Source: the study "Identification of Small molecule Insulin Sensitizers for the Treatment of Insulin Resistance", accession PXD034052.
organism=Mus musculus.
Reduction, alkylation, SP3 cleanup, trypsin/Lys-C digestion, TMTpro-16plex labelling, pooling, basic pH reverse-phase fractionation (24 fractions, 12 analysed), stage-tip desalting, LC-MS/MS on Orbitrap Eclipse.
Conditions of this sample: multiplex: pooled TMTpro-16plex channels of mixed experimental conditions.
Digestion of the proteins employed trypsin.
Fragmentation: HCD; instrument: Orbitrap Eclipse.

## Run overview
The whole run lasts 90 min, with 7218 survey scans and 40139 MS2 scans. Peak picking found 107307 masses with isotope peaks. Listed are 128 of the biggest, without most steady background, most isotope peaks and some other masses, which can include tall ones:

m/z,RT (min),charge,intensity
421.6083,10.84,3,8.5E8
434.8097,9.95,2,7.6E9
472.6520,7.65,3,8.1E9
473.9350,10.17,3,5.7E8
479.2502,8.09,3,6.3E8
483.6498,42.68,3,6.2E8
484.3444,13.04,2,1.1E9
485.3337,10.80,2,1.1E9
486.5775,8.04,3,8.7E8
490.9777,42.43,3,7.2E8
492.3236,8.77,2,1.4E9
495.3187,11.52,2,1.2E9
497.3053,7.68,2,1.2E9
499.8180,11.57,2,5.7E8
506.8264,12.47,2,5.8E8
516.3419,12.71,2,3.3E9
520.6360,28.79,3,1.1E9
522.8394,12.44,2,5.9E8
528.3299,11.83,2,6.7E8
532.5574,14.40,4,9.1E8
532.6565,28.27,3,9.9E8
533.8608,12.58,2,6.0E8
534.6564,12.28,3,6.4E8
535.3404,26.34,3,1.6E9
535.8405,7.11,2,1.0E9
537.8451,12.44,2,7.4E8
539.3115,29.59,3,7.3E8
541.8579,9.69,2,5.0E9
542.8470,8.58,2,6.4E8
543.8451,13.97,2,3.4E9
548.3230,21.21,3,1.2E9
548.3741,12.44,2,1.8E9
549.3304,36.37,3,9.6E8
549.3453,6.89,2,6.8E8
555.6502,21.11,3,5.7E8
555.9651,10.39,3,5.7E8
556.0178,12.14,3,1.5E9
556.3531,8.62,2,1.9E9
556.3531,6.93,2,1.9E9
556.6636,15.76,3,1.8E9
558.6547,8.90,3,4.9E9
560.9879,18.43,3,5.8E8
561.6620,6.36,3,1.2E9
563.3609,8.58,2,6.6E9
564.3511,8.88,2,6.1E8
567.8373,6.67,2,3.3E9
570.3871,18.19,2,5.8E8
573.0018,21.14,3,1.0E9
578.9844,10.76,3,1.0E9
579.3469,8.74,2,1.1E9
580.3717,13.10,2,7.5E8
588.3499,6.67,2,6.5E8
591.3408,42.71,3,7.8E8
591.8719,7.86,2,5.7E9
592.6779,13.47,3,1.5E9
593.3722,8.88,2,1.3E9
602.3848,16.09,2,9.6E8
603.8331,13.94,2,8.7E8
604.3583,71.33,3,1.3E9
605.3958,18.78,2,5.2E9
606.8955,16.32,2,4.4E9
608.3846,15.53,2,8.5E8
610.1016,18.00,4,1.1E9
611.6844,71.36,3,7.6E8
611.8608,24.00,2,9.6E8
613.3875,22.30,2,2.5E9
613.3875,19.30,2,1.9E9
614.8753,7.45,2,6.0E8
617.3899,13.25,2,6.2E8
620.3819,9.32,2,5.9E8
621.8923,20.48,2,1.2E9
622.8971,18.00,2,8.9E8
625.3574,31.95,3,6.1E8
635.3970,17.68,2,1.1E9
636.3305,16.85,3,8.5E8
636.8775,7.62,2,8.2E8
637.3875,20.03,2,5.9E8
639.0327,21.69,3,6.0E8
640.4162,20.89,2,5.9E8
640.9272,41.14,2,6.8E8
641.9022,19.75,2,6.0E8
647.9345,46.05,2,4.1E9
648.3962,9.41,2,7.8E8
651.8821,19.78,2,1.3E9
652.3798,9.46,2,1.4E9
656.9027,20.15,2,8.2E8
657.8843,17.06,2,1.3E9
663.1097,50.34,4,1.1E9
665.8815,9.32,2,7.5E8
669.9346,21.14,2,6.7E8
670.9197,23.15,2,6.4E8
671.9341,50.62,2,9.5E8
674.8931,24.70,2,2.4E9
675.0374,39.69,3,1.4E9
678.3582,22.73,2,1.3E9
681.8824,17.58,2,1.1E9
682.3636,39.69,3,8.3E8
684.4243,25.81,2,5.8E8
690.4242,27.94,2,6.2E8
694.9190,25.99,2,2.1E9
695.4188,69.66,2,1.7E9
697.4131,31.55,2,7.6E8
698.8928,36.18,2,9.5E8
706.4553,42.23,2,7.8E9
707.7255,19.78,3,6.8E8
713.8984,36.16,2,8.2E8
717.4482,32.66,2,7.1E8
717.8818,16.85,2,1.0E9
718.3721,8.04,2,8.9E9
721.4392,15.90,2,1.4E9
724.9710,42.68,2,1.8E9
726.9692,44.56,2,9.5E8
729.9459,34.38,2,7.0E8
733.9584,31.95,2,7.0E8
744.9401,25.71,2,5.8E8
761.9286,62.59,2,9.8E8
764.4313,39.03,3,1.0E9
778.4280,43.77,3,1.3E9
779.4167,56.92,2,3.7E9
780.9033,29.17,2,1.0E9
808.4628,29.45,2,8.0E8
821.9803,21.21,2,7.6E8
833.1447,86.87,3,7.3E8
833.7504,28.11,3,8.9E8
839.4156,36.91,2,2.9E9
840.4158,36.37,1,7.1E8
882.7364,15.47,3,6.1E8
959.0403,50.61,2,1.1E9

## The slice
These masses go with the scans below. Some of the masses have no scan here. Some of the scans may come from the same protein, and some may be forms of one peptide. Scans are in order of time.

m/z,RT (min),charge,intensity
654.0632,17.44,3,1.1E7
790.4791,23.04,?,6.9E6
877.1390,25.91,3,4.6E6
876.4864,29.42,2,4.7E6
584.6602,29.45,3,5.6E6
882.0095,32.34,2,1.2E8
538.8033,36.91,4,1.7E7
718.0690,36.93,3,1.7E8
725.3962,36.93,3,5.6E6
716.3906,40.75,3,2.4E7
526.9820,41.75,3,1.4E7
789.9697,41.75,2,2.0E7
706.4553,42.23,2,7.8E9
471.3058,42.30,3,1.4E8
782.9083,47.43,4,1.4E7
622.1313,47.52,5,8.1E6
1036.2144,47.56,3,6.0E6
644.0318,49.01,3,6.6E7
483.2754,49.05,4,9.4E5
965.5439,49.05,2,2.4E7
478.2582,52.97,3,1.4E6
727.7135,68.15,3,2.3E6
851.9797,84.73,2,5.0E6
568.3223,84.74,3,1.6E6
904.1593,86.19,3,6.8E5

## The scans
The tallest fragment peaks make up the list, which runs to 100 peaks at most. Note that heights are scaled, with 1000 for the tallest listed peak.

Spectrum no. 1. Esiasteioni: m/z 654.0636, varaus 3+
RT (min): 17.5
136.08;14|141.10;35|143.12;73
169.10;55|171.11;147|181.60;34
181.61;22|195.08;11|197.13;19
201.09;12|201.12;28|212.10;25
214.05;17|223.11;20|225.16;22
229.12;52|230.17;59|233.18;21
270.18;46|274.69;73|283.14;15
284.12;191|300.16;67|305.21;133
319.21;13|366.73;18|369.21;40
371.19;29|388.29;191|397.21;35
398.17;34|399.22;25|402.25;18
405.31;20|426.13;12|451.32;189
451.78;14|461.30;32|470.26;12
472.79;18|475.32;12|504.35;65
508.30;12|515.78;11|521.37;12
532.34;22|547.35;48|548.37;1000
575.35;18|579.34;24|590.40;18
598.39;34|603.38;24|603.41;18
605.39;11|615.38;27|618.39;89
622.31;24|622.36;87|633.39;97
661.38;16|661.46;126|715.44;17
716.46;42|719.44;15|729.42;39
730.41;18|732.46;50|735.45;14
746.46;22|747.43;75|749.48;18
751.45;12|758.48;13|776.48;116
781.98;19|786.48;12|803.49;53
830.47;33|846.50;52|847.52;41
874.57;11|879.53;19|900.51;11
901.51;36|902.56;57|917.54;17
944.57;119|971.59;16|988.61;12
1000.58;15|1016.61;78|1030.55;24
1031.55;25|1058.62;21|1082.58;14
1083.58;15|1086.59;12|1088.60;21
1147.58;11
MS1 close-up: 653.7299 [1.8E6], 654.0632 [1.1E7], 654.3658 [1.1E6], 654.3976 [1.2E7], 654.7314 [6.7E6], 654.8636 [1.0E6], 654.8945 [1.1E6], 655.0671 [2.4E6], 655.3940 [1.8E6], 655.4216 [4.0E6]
Suggested sequence: VAVEAK(+304.21)NPADLPK(+304.21) [confident]
Source protein: Elongation factor 2 (Eef2, P58252)
Interpreted peaks:
141.10: int PA-28
143.12: a2
169.10: int PA
171.11: b2
201.09: int EA
201.12: int VE-28
212.10: int NP
229.12: int VE
270.18: b3
274.69: y2^2+
283.14: int NPA
284.12: int PAD
300.16: int AVE
305.21: cleaved tag
371.19: int AVEA
397.21: int PADL
398.17: int NPAD
399.22: b4
451.32: y1
451.78: b6^2+
470.26: b5
472.79: y6^2+
504.35: int AK(+304.21)
547.35: int K(+304.21)N
548.37: y2
615.38: int EAK(+304.21)-18
618.39: int AK(+304.21)N
633.39: int EAK(+304.21)
661.46: y3
715.44: int AK(+304.21)NP
732.46: int VEAK(+304.21)
747.43: int EAK(+304.21)N
758.48: y4-18
776.48: y4
847.52: y5
874.57: a6
902.56: b6
944.57: y6
988.61: a7
1016.61: b7
1058.62: y7

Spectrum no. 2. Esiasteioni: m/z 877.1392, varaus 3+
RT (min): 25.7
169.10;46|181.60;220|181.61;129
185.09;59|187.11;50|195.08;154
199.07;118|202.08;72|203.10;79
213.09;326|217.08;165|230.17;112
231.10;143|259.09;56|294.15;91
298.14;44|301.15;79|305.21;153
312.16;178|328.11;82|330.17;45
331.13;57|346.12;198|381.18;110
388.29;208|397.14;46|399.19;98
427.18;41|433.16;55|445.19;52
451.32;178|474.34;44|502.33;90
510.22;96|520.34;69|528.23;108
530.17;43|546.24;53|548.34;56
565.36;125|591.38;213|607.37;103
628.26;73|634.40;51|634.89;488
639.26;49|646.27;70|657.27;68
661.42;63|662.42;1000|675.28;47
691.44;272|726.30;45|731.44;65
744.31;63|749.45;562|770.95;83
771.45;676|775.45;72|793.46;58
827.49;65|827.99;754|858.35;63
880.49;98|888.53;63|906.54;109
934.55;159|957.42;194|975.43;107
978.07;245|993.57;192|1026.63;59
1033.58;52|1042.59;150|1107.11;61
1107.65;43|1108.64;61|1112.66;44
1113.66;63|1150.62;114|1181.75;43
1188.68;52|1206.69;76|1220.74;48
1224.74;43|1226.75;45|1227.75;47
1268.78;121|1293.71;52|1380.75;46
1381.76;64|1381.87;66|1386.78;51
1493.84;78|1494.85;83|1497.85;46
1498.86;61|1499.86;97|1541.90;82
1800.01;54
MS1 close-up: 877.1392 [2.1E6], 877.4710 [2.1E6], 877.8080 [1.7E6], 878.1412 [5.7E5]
Suggested sequence: ETVSEESNVLC(+57.02)LSK(+304.21)SPNK(+304.21) [confident]
Source protein: Elongation factor 2 (Eef2, P58252)
Interpreted peaks:
169.10: int VS-18
185.09: int SP
187.11: int VS
199.07: int SE-18
202.08: int SN
203.10: a2
213.09: b2-18
217.08: int SE
231.10: b2
259.09: int EE
301.15: int SNV
305.21: cleaved tag
312.16: b3-18
328.11: int SEE-18
330.17: b3
331.13: int ESN
346.12: int SEE
399.19: b4-18
433.16: int SEES
445.19: int VSEE
451.32: y1
502.33: int SK(+304.21)-18
520.34: int SK(+304.21)
528.23: b5-18
546.24: b5
548.34: y2-17
565.36: y2
591.38: y5^2+
607.37: int SK(+304.21)S
634.89: y6^2+
657.27: b6-18
662.42: y3
675.28: b6
691.44: y7^2+
731.44: y4-18
744.31: b7-18
749.45: y4
771.45: y8^2+
793.46: int C(+57.02)LSK(+304.21)
827.99: y9^2+
858.35: b8-18
934.55: y11^2+
957.42: b9-18
975.43: b9
978.07: y12^2+
1033.58: y13-18^2+
1042.59: y13^2+
1107.11: y14^2+
1150.62: y15^2+
1181.75: y5
1268.78: y6
1381.87: y7
1541.90: y8

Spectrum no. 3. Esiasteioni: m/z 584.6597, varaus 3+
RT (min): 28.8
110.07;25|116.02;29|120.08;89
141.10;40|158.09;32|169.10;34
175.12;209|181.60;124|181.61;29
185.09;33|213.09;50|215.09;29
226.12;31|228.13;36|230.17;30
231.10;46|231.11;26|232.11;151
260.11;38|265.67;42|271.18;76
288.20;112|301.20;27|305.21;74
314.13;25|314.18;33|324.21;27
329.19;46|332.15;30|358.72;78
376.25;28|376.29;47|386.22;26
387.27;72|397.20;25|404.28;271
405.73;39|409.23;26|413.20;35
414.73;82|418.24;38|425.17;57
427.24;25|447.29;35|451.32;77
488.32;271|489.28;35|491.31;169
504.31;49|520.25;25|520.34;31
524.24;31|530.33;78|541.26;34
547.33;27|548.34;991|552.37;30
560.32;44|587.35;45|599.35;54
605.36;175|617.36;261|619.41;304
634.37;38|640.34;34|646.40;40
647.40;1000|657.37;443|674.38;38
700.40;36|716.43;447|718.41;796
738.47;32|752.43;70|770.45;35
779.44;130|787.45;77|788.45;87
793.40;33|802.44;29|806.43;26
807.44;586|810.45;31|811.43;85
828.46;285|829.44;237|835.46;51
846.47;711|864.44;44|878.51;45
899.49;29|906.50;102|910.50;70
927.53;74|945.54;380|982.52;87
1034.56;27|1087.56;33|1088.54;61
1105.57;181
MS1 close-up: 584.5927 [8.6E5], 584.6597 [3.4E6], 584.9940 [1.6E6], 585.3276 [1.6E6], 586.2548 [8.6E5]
Suggested sequence: (+304.21)-VSGVC(+57.02)VQTETVLR [confident]
Source protein: Elongation factor 2 (Eef2, P58252)
Interpreted peaks:
158.09: y1-17
175.12: y1
213.09: int TE-18
228.13: int VQ
231.10: int TE
232.11: int VC(+57.02)-28
260.11: int VC(+57.02)
271.18: y2-17
288.20: y2
305.21: cleaved tag
314.13: int TET-18
332.15: int TET
376.29: a1
387.27: y3
404.28: b1
414.73: y7-18^2+
488.32: y4
491.31: b2
520.34: a3
530.33: b3-18
548.34: b3
599.35: y5-18
617.36: y5
619.41: a4
647.40: b4
700.40: y6-18
718.41: y6
779.44: a5
807.44: b5
828.46: y7-18
829.44: y7-17
846.47: y7
878.51: a6
906.50: b6
927.53: y8-18
945.54: y8
1034.56: b7
1087.56: y9-18
1088.54: y9-17
1105.57: y9

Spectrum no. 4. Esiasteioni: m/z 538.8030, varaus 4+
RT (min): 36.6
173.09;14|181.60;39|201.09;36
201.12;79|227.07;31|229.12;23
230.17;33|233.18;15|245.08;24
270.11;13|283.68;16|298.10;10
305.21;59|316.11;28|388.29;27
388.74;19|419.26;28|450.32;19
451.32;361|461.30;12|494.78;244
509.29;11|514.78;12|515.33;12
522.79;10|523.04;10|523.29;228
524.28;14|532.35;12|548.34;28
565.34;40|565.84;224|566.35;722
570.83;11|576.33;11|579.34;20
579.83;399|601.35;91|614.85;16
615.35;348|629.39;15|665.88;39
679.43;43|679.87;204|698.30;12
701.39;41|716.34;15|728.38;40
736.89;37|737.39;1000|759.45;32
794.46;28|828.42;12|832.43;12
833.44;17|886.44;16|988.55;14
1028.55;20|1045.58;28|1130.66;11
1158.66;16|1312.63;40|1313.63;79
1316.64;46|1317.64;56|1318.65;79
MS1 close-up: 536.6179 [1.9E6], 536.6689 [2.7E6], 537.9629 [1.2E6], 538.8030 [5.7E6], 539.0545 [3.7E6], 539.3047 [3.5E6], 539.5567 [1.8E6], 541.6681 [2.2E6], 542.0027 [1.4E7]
Suggested sequence: (+304.21)-ARPFPDGLAEDIDK(+304.21) [confident]
Source protein: Elongation factor 2 (Eef2, P58252)
Interpreted peaks:
173.09: int AE-28
201.09: int AE
201.12: int DI-28
227.07: int ED-18
229.12: int DI
245.08: int ED
270.11: int PDG
283.68: y2^2+
298.10: int AED-18
305.21: cleaved tag
316.11: int AED
388.74: b4^2+
451.32: y1
494.78: b6^2+
514.78: b7-17^2+
515.33: b2-17
523.29: b7^2+
532.35: b2
548.34: y2-18
566.35: y2
570.83: b8-18^2+
579.83: b8^2+
615.35: b9^2+
679.43: y3
679.87: b10^2+
728.38: b11-18^2+
737.39: b11^2+
759.45: b4-17
794.46: y4
988.55: b6
1028.55: b7-17
1045.58: b7
1130.66: a8
1158.66: b8

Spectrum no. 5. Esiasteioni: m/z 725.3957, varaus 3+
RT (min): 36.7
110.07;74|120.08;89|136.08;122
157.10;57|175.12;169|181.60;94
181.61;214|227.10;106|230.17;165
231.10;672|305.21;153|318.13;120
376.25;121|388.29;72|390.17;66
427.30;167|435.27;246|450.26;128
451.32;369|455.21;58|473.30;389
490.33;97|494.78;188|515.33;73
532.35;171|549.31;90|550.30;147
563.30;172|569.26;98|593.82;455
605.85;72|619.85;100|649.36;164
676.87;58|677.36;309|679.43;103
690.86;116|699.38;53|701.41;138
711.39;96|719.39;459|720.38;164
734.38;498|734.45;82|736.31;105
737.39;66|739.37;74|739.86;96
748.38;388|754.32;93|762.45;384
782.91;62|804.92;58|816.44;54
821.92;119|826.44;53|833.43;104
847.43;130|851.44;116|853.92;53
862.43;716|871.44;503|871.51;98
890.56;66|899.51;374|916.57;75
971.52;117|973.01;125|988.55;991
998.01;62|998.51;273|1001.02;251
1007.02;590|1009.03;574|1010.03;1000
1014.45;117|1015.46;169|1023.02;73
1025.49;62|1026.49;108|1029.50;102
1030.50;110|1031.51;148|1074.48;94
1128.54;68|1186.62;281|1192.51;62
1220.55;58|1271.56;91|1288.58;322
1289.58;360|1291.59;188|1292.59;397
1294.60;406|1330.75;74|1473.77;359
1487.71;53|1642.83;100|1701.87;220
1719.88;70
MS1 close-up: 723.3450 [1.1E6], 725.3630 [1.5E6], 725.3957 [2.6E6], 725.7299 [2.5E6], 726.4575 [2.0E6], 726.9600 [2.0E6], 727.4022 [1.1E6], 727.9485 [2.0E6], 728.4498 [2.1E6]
Suggested sequence: (+304.21)-ARPFPDGLAEDIDK(+304.21) plus a sodium ion in place of a proton (+21.982 Da), site not determined [possible]
Source protein: Elongation factor 2 (Eef2, P58252), if the peptide is right
Interpreted peaks:
120.08: Imm-F
305.21: cleaved tag
376.25: b1
451.32: y1
494.78: b6^2+
515.33: b2-17
532.35: b2
593.82: y8^2+
701.41: y3
719.39: parent-18^3+
737.39: b11^2+
816.44: y4
821.92: y12^2+
853.92: b13-17^2+
862.43: b13^2+
971.52: b6-17
988.55: b6
998.51: y6-18
1186.62: y8
1473.77: b11
1642.83: y12

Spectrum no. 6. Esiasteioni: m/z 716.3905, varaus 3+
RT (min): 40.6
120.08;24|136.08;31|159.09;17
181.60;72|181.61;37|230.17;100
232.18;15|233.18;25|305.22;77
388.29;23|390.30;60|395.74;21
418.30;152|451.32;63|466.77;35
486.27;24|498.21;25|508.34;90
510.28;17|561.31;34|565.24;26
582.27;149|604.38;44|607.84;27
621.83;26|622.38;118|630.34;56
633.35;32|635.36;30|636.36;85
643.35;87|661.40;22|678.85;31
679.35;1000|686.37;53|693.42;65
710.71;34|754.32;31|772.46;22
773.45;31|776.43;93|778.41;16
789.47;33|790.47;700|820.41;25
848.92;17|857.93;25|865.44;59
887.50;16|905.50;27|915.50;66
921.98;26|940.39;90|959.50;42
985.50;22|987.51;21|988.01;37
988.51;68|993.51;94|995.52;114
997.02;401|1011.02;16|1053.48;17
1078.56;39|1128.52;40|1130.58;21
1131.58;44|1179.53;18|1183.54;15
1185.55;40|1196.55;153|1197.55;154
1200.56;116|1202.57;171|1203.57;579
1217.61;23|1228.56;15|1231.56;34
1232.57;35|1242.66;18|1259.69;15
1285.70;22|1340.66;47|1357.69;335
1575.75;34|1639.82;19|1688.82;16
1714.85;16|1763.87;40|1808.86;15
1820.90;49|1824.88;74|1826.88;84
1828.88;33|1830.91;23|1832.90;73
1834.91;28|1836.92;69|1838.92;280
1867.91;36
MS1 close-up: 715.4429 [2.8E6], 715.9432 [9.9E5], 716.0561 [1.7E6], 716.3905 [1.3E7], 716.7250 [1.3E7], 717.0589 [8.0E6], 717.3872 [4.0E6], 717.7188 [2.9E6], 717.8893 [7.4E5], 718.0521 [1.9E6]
Suggested sequence: (+304.21)-LWGDRYFDPANGK(+304.21) [confident]
Source protein: Elongation factor 2 (Eef2, P58252)
Interpreted peaks:
120.08: Imm-F
136.08: Imm-Y
159.09: Imm-W
305.22: cleaved tag
390.30: a1
395.74: y5^2+
418.30: b1
451.32: y1
466.77: b5^2+
508.34: y2
582.27: int DRYF
604.38: b2
621.83: b7^2+
622.38: y3
661.40: b3
679.35: b8^2+
686.37: y9^2+
693.42: y4
710.71: parent-17^3+
773.45: y5-17
776.43: b4
790.47: y5
820.41: b11^2+
848.92: b12^2+
865.44: y12^2+
905.50: y6
915.50: b5-17
1078.56: b6-17
1242.66: b7
1340.66: b8-17
1357.69: b8
1639.82: b11

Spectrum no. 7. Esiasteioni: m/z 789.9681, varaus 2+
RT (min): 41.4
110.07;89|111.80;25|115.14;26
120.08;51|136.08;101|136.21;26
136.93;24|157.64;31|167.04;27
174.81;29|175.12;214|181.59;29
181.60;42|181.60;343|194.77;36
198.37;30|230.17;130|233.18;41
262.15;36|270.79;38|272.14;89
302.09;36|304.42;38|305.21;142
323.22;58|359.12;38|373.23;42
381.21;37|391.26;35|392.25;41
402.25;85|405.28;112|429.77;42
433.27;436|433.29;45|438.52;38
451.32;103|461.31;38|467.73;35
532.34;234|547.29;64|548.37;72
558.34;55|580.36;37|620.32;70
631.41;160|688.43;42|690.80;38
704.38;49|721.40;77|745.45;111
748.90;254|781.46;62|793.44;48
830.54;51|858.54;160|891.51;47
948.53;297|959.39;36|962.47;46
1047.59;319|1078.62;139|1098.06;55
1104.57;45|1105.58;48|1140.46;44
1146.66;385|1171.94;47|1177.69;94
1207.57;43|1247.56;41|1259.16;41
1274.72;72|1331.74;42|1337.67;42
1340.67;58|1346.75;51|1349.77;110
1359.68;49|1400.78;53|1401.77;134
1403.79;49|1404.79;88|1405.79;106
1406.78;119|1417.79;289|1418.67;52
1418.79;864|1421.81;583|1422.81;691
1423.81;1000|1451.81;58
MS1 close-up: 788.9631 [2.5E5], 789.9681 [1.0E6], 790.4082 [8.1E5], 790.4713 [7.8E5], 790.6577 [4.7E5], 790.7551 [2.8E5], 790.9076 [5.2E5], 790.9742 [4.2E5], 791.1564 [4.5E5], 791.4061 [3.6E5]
Suggested sequence: (+304.21)-QVVGGIYGVLNR [confident]
Source protein: Elongation factor 2 (Eef2, P58252)
Interpreted peaks:
136.08: Imm-Y
175.12: y1
272.14: y2-17
305.21: cleaved tag
402.25: y3
405.28: a1
433.27: b1
532.34: b2
558.34: y5
631.41: b3
688.43: b4
704.38: y6-17
721.40: y6
745.45: b5
781.46: parent-17^2+
830.54: a6
858.54: b6
891.51: y8
948.53: y9
1047.59: y10
1078.62: b8
1146.66: y11
1177.69: b9

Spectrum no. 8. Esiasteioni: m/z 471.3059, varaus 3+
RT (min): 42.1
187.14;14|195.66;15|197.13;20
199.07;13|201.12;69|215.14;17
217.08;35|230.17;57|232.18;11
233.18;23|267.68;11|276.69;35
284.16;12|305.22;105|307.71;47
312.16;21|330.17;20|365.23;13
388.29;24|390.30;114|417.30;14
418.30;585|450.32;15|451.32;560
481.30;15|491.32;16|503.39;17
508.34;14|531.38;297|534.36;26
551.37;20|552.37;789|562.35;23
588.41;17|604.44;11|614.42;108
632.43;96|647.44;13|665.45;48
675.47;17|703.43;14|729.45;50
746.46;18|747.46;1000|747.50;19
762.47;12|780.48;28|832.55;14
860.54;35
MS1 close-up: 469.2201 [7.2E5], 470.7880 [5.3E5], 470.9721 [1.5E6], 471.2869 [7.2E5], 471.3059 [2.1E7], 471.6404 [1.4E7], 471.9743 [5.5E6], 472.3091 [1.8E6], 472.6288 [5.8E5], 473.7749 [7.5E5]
Suggested sequence: (+304.21)-ILTDITK(+304.21) [confident]
Source protein: Elongation factor 2 (Eef2, P58252)
Interpreted peaks:
187.14: int LT-28
197.13: int LT-18
199.07: int TD-18
215.14: int LT
217.08: int TD
267.68: y2-18^2+
276.69: y2^2+
305.22: cleaved tag
312.16: int LTD-18
330.17: int LTD
390.30: a1
418.30: b1
451.32: y1
503.39: a2
531.38: b2
534.36: y2-18
552.37: y2
604.44: a3
614.42: b3-18
632.43: b3
647.44: y3-18
665.45: y3
729.45: b4-18
747.46: b4
762.47: y4-18
780.48: y4
832.55: a5
860.54: b5

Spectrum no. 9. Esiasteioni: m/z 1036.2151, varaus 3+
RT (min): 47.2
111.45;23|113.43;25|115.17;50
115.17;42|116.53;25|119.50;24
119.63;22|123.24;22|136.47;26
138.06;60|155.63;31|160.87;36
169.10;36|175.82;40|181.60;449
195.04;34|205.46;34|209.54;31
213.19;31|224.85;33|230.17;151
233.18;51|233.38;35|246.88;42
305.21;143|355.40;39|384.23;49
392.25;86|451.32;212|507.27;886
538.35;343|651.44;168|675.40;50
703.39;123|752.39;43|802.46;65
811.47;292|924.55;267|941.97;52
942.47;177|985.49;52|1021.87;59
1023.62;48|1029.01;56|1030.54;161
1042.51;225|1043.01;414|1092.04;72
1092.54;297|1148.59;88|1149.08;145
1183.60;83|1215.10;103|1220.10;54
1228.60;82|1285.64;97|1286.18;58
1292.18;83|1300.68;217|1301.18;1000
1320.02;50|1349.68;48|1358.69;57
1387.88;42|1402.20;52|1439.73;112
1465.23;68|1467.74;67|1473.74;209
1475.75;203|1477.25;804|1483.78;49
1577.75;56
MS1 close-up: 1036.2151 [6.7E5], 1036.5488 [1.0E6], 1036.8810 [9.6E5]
Suggested sequence: (+304.21)-SDPVVSYRETVSEESNVLC(+57.02)LSK(+304.21) [confident]
Source protein: Elongation factor 2 (Eef2, P58252)
Interpreted peaks:
305.21: cleaved tag
392.25: b1
451.32: y1
507.27: b2
538.35: y2
651.44: y3
675.40: a4
703.39: b4
802.46: b5
811.47: y4
924.55: y5
941.97: b14^2+
985.49: b15^2+
1023.62: y6
1030.54: parent-17^3+
1042.51: b16^2+
1043.01: b16^2+ isotope
1092.04: b17^2+
1148.59: b18^2+
1149.08: b18^2+ isotope
1228.60: b19^2+
1292.18: y20-17^2+
1300.68: y20^2+
1349.68: y21-17^2+

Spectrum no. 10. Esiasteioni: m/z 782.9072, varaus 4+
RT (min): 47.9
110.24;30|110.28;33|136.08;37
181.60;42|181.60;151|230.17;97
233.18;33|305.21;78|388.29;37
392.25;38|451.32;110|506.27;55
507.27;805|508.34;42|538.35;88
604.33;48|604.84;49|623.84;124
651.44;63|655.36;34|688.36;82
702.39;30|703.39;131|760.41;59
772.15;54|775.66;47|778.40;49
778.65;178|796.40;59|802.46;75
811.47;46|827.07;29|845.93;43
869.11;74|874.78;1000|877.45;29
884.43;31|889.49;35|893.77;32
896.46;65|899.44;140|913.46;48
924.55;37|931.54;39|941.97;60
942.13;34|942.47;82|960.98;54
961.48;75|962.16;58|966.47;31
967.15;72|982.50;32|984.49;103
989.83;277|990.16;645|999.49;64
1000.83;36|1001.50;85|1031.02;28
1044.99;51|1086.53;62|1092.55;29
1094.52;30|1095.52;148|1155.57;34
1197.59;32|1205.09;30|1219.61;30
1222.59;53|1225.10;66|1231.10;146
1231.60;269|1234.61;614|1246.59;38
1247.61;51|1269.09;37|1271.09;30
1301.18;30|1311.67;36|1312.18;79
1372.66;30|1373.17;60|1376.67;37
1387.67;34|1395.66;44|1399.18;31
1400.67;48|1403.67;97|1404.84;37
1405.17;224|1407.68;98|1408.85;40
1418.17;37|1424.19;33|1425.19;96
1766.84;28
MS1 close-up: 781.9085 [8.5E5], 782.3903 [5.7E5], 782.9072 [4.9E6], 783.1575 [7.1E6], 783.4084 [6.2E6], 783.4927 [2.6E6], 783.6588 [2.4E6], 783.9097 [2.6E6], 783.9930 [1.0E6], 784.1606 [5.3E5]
Suggested sequence: no peptide assigned

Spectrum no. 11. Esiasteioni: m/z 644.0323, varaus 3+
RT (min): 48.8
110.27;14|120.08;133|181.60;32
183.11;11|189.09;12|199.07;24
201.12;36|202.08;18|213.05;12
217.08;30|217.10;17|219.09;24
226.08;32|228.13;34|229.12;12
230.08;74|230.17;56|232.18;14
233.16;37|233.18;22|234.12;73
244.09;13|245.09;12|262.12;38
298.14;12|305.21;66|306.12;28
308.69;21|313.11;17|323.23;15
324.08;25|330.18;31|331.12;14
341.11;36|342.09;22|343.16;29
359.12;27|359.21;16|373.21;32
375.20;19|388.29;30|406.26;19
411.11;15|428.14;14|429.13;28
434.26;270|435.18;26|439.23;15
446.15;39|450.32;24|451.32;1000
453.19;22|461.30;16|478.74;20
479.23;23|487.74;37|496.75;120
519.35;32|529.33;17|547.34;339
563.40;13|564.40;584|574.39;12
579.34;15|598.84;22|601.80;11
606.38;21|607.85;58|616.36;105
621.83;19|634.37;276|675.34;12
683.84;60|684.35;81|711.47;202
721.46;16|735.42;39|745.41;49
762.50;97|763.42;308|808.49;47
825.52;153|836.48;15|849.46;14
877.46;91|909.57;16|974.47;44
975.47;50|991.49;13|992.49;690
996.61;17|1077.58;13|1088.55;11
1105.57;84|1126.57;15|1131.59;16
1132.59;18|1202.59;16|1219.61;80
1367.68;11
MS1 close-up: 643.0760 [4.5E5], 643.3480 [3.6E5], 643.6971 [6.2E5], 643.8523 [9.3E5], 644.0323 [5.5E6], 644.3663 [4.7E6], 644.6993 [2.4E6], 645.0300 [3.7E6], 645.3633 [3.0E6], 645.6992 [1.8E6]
Suggested sequence: (+304.21)-ELSENDLNFIK(+304.21) [confident]
Source protein: Elongation factor 2 (Eef2, P58252)
Interpreted peaks:
120.08: Imm-F
183.11: int LS-18
189.09: int SE-28
199.07: int SE-18
201.12: int LS
202.08: int ND-28
217.08: int SE
226.08: int EN-18
228.13: int LN
229.12: int DL
230.08: int ND
234.12: int NF-28
244.09: int EN
262.12: int NF
305.21: cleaved tag
313.11: int SEN-18
331.12: int SEN
341.11: int END-18
343.16: int NDL
359.12: int END
375.20: int LNF
406.26: a1
434.26: b1
446.15: int SEND
451.32: y1
519.35: a2
529.33: b2-18
547.34: b2
564.40: y2
606.38: a3
616.36: b3-18
634.37: b3
711.47: y3
735.42: a4
745.41: b4-18
763.42: b4
808.49: y4-17
825.52: y4
849.46: a5
877.46: b5
974.47: b6-18
975.47: b6-17
992.49: b6
1077.58: a7
1088.55: b7-17
1105.57: b7
1202.59: b8-17
1219.61: b8

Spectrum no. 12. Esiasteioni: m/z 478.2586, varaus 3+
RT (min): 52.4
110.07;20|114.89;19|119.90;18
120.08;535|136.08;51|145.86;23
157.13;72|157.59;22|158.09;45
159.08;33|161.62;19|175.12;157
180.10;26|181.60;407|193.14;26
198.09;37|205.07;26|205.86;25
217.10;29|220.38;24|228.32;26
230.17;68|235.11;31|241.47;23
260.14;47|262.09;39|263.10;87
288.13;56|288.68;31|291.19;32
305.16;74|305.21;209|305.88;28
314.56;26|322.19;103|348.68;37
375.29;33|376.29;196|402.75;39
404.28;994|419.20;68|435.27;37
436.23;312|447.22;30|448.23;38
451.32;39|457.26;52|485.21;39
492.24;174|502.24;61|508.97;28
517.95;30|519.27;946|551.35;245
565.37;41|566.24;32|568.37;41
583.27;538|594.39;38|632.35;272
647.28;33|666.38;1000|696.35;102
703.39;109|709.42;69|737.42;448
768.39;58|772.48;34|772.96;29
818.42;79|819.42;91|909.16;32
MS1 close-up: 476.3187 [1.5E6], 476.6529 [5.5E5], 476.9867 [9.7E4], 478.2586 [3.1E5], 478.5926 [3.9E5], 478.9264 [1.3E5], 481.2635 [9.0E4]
Suggested sequence: (+304.21)-VFDAIM(+15.99)NFR [confident]
Source protein: Elongation factor 2 (Eef2, P58252)
Interpreted peaks:
120.08: Imm-F
158.09: y1-17
175.12: y1
235.11: int FD-28
262.09: int M(+15.99)N
263.10: int FD
305.16: y2-17
305.21: cleaved tag
322.19: y2
348.68: y5^2+
376.29: a1
404.28: b1
419.20: y3-17
436.23: y3
447.22: int FDAI
519.27: y4-64
551.35: b2
566.24: y4-17
583.27: y4
632.35: y5-64
666.38: b3
696.35: y5
703.39: y6-64
709.42: a4
737.42: b4
818.42: y7-64

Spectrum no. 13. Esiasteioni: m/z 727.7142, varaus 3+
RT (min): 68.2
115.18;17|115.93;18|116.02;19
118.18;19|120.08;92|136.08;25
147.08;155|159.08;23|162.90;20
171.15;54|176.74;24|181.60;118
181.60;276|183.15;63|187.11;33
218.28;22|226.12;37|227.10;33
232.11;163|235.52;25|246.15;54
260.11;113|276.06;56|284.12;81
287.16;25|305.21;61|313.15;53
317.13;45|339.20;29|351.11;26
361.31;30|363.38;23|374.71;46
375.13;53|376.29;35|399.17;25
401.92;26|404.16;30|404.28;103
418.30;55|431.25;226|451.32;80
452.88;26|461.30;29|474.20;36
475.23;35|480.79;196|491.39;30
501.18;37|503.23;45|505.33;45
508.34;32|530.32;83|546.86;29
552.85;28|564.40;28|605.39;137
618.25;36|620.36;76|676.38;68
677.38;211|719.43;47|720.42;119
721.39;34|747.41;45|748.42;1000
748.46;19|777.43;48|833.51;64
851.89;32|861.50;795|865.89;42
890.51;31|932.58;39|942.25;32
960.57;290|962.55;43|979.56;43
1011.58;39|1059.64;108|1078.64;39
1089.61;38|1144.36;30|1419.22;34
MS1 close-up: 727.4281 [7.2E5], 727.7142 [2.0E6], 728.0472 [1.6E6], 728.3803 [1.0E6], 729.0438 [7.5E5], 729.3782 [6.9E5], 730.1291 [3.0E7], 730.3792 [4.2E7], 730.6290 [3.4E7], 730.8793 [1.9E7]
Suggested sequence: (+304.21)-VTDGALVVVDC(+57.02)VSGVC(+57.02)VQ [confident]
Source protein: Elongation factor 2 (Eef2, P58252)
Interpreted peaks:
147.08: y1
187.11: int VS
232.11: int C(+57.02)V-28
246.15: y2
260.11: int C(+57.02)V
276.06: int DC(+57.02)
305.21: cleaved tag
317.13: int GVC(+57.02)
375.13: int VDC(+57.02)
376.29: a1
404.16: int C(+57.02)VSG
404.28: b1
474.20: int VVDC(+57.02)
505.33: b2
620.36: b3
677.38: b4
720.42: a5
748.42: b5
833.51: a6
861.50: b6
932.58: a7
960.57: b7
1059.64: b8

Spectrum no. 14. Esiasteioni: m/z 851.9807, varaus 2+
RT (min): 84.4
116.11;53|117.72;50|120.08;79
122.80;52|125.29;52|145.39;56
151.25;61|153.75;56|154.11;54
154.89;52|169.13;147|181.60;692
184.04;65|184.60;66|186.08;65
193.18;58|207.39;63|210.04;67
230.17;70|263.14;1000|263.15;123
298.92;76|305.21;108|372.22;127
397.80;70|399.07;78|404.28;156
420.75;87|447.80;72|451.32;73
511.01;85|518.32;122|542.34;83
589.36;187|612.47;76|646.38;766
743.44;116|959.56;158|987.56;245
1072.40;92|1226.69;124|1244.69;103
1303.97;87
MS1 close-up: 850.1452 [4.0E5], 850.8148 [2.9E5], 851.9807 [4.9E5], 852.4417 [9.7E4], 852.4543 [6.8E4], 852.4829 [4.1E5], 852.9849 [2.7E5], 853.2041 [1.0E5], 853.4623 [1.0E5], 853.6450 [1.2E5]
Suggested sequence: (+304.21)-VGGAGPPFLGSPVPF [confident]
Source protein: Pygopus 2 (Pygo2, Q80V76)
Interpreted peaks:
120.08: Imm-F
263.14: y2
305.21: cleaved tag
404.28: b1
518.32: b3
589.36: b4
646.38: b5
743.44: b6
959.56: a8
987.56: b8
1226.69: b11-18
1244.69: b11

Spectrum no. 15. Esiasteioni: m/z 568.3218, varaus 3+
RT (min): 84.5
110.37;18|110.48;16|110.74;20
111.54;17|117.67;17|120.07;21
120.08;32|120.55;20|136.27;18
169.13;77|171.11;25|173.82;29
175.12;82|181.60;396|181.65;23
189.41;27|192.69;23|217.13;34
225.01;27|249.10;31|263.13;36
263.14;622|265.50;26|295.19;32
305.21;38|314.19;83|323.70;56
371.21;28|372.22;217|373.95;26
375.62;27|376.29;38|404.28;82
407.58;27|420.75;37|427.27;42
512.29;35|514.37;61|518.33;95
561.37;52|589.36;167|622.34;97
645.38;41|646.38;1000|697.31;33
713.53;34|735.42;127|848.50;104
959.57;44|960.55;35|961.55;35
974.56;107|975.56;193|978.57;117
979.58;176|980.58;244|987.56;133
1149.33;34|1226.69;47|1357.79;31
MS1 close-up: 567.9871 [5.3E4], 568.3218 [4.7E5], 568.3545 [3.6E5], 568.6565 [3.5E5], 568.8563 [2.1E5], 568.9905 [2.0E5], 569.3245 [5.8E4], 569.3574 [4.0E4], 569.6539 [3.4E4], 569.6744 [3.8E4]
Same neutral mass as scan 14, at another charge and at about the same time. Recurring here: scan 14's b1, b3, b4, b5, b8 and y2.
Suggested sequence: (+304.21)-VGGAGPPFLGSPVPF [probable]
Source protein: Pygopus 2 (Pygo2, Q80V76)
Interpreted peaks:
120.08: Imm-F
171.11: int LG
263.14: y2
305.21: cleaved tag
376.29: a1
404.28: b1
512.29: int PPFLG
518.33: b3
561.37: a4
589.36: b4
646.38: b5
959.57: a8
987.56: b8
1226.69: b11-18

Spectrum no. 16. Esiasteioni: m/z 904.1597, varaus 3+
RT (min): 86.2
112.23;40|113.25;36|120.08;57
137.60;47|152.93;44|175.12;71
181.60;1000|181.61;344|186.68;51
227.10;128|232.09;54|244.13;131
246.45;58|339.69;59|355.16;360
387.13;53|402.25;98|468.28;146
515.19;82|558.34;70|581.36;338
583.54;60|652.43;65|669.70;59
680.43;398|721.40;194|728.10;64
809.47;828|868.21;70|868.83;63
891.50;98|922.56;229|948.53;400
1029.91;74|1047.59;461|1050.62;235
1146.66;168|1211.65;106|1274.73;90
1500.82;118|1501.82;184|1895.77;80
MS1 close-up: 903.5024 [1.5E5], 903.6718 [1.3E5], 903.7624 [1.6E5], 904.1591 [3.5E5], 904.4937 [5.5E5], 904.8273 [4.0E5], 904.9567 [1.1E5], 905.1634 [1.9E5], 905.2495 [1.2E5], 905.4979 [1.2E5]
Compared with scan 7, the neutral mass is about 1131.54 Da heavier. The peaks in common include scan 7's y1, y3, y5, y6, y8, y9, y10 and y11.
Suggested sequence: (+304.21)-YLVEIQC(+57.02)PEQVVGGIYGVLNR [confident]
Source protein: Elongation factor 2 (Eef2, P58252)
Interpreted peaks:
175.12: y1
227.10: int PE
355.16: int PEQ
387.13: int C(+57.02)PE
402.25: y3
468.28: b1
515.19: int QC(+57.02)PE
558.34: y5
581.36: b2
652.43: a3
680.43: b3
721.40: y6
809.47: b4
891.50: y8
922.56: b5
948.53: y9
1047.59: y10
1050.62: b6
1146.66: y11
1274.73: y12
1500.82: y14
1501.82: y14 isotope

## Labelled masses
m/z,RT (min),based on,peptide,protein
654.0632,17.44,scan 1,VAVEAK(+304.21)NPADLPK(+304.21),Eef2
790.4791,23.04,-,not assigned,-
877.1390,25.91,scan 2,ETVSEESNVLC(+57.02)LSK(+304.21)SPNK(+304.21),Eef2
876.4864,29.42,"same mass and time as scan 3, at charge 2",(+304.21)-VSGVC(+57.02)VQTETVLR,Eef2
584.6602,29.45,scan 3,(+304.21)-VSGVC(+57.02)VQTETVLR,Eef2
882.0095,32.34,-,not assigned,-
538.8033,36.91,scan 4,(+304.21)-ARPFPDGLAEDIDK(+304.21),Eef2
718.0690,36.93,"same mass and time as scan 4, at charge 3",(+304.21)-ARPFPDGLAEDIDK(+304.21),Eef2
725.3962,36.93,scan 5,(+304.21)-ARPFPDGLAEDIDK(+304.21) with a sodium ion in place of a proton (+21.982 Da) (unlocalised) (only a guess),"Eef2, if the peptide is right"
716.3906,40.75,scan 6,(+304.21)-LWGDRYFDPANGK(+304.21),Eef2
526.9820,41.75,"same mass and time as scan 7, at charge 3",(+304.21)-QVVGGIYGVLNR,Eef2
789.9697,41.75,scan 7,(+304.21)-QVVGGIYGVLNR,Eef2
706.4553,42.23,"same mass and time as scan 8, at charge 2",(+304.21)-ILTDITK(+304.21),Eef2
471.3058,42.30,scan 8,(+304.21)-ILTDITK(+304.21),Eef2
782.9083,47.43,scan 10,not assigned,-
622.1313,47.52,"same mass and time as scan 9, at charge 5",(+304.21)-SDPVVSYRETVSEESNVLC(+57.02)LSK(+304.21),Eef2
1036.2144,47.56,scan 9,(+304.21)-SDPVVSYRETVSEESNVLC(+57.02)LSK(+304.21),Eef2
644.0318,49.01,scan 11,(+304.21)-ELSENDLNFIK(+304.21),Eef2
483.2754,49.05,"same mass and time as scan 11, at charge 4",(+304.21)-ELSENDLNFIK(+304.21),Eef2
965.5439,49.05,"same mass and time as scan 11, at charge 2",(+304.21)-ELSENDLNFIK(+304.21),Eef2
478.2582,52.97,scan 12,(+304.21)-VFDAIM(+15.99)NFR,Eef2
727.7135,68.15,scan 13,(+304.21)-VTDGALVVVDC(+57.02)VSGVC(+57.02)VQ,Eef2
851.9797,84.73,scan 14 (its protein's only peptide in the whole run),(+304.21)-VGGAGPPFLGSPVPF,Pygo2 (rests on one peptide)
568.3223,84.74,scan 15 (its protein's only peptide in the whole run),(+304.21)-VGGAGPPFLGSPVPF,Pygo2 (rests on one peptide)
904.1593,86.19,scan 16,(+304.21)-YLVEIQC(+57.02)PEQVVGGIYGVLNR,Eef2

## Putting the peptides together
- Scans 1, 2, 3, 4, 6, 7, 8, 9, 11, 12, 13 and 16: 12 peptides of Elongation factor 2 (Eef2, P58252). These scans cover residues 80-90, 121-144, 260-272, 300-308, 507-519, 573-598, 606-619, 661-667 and 745-765 of its 858 residues. Scan 5 may belong here too.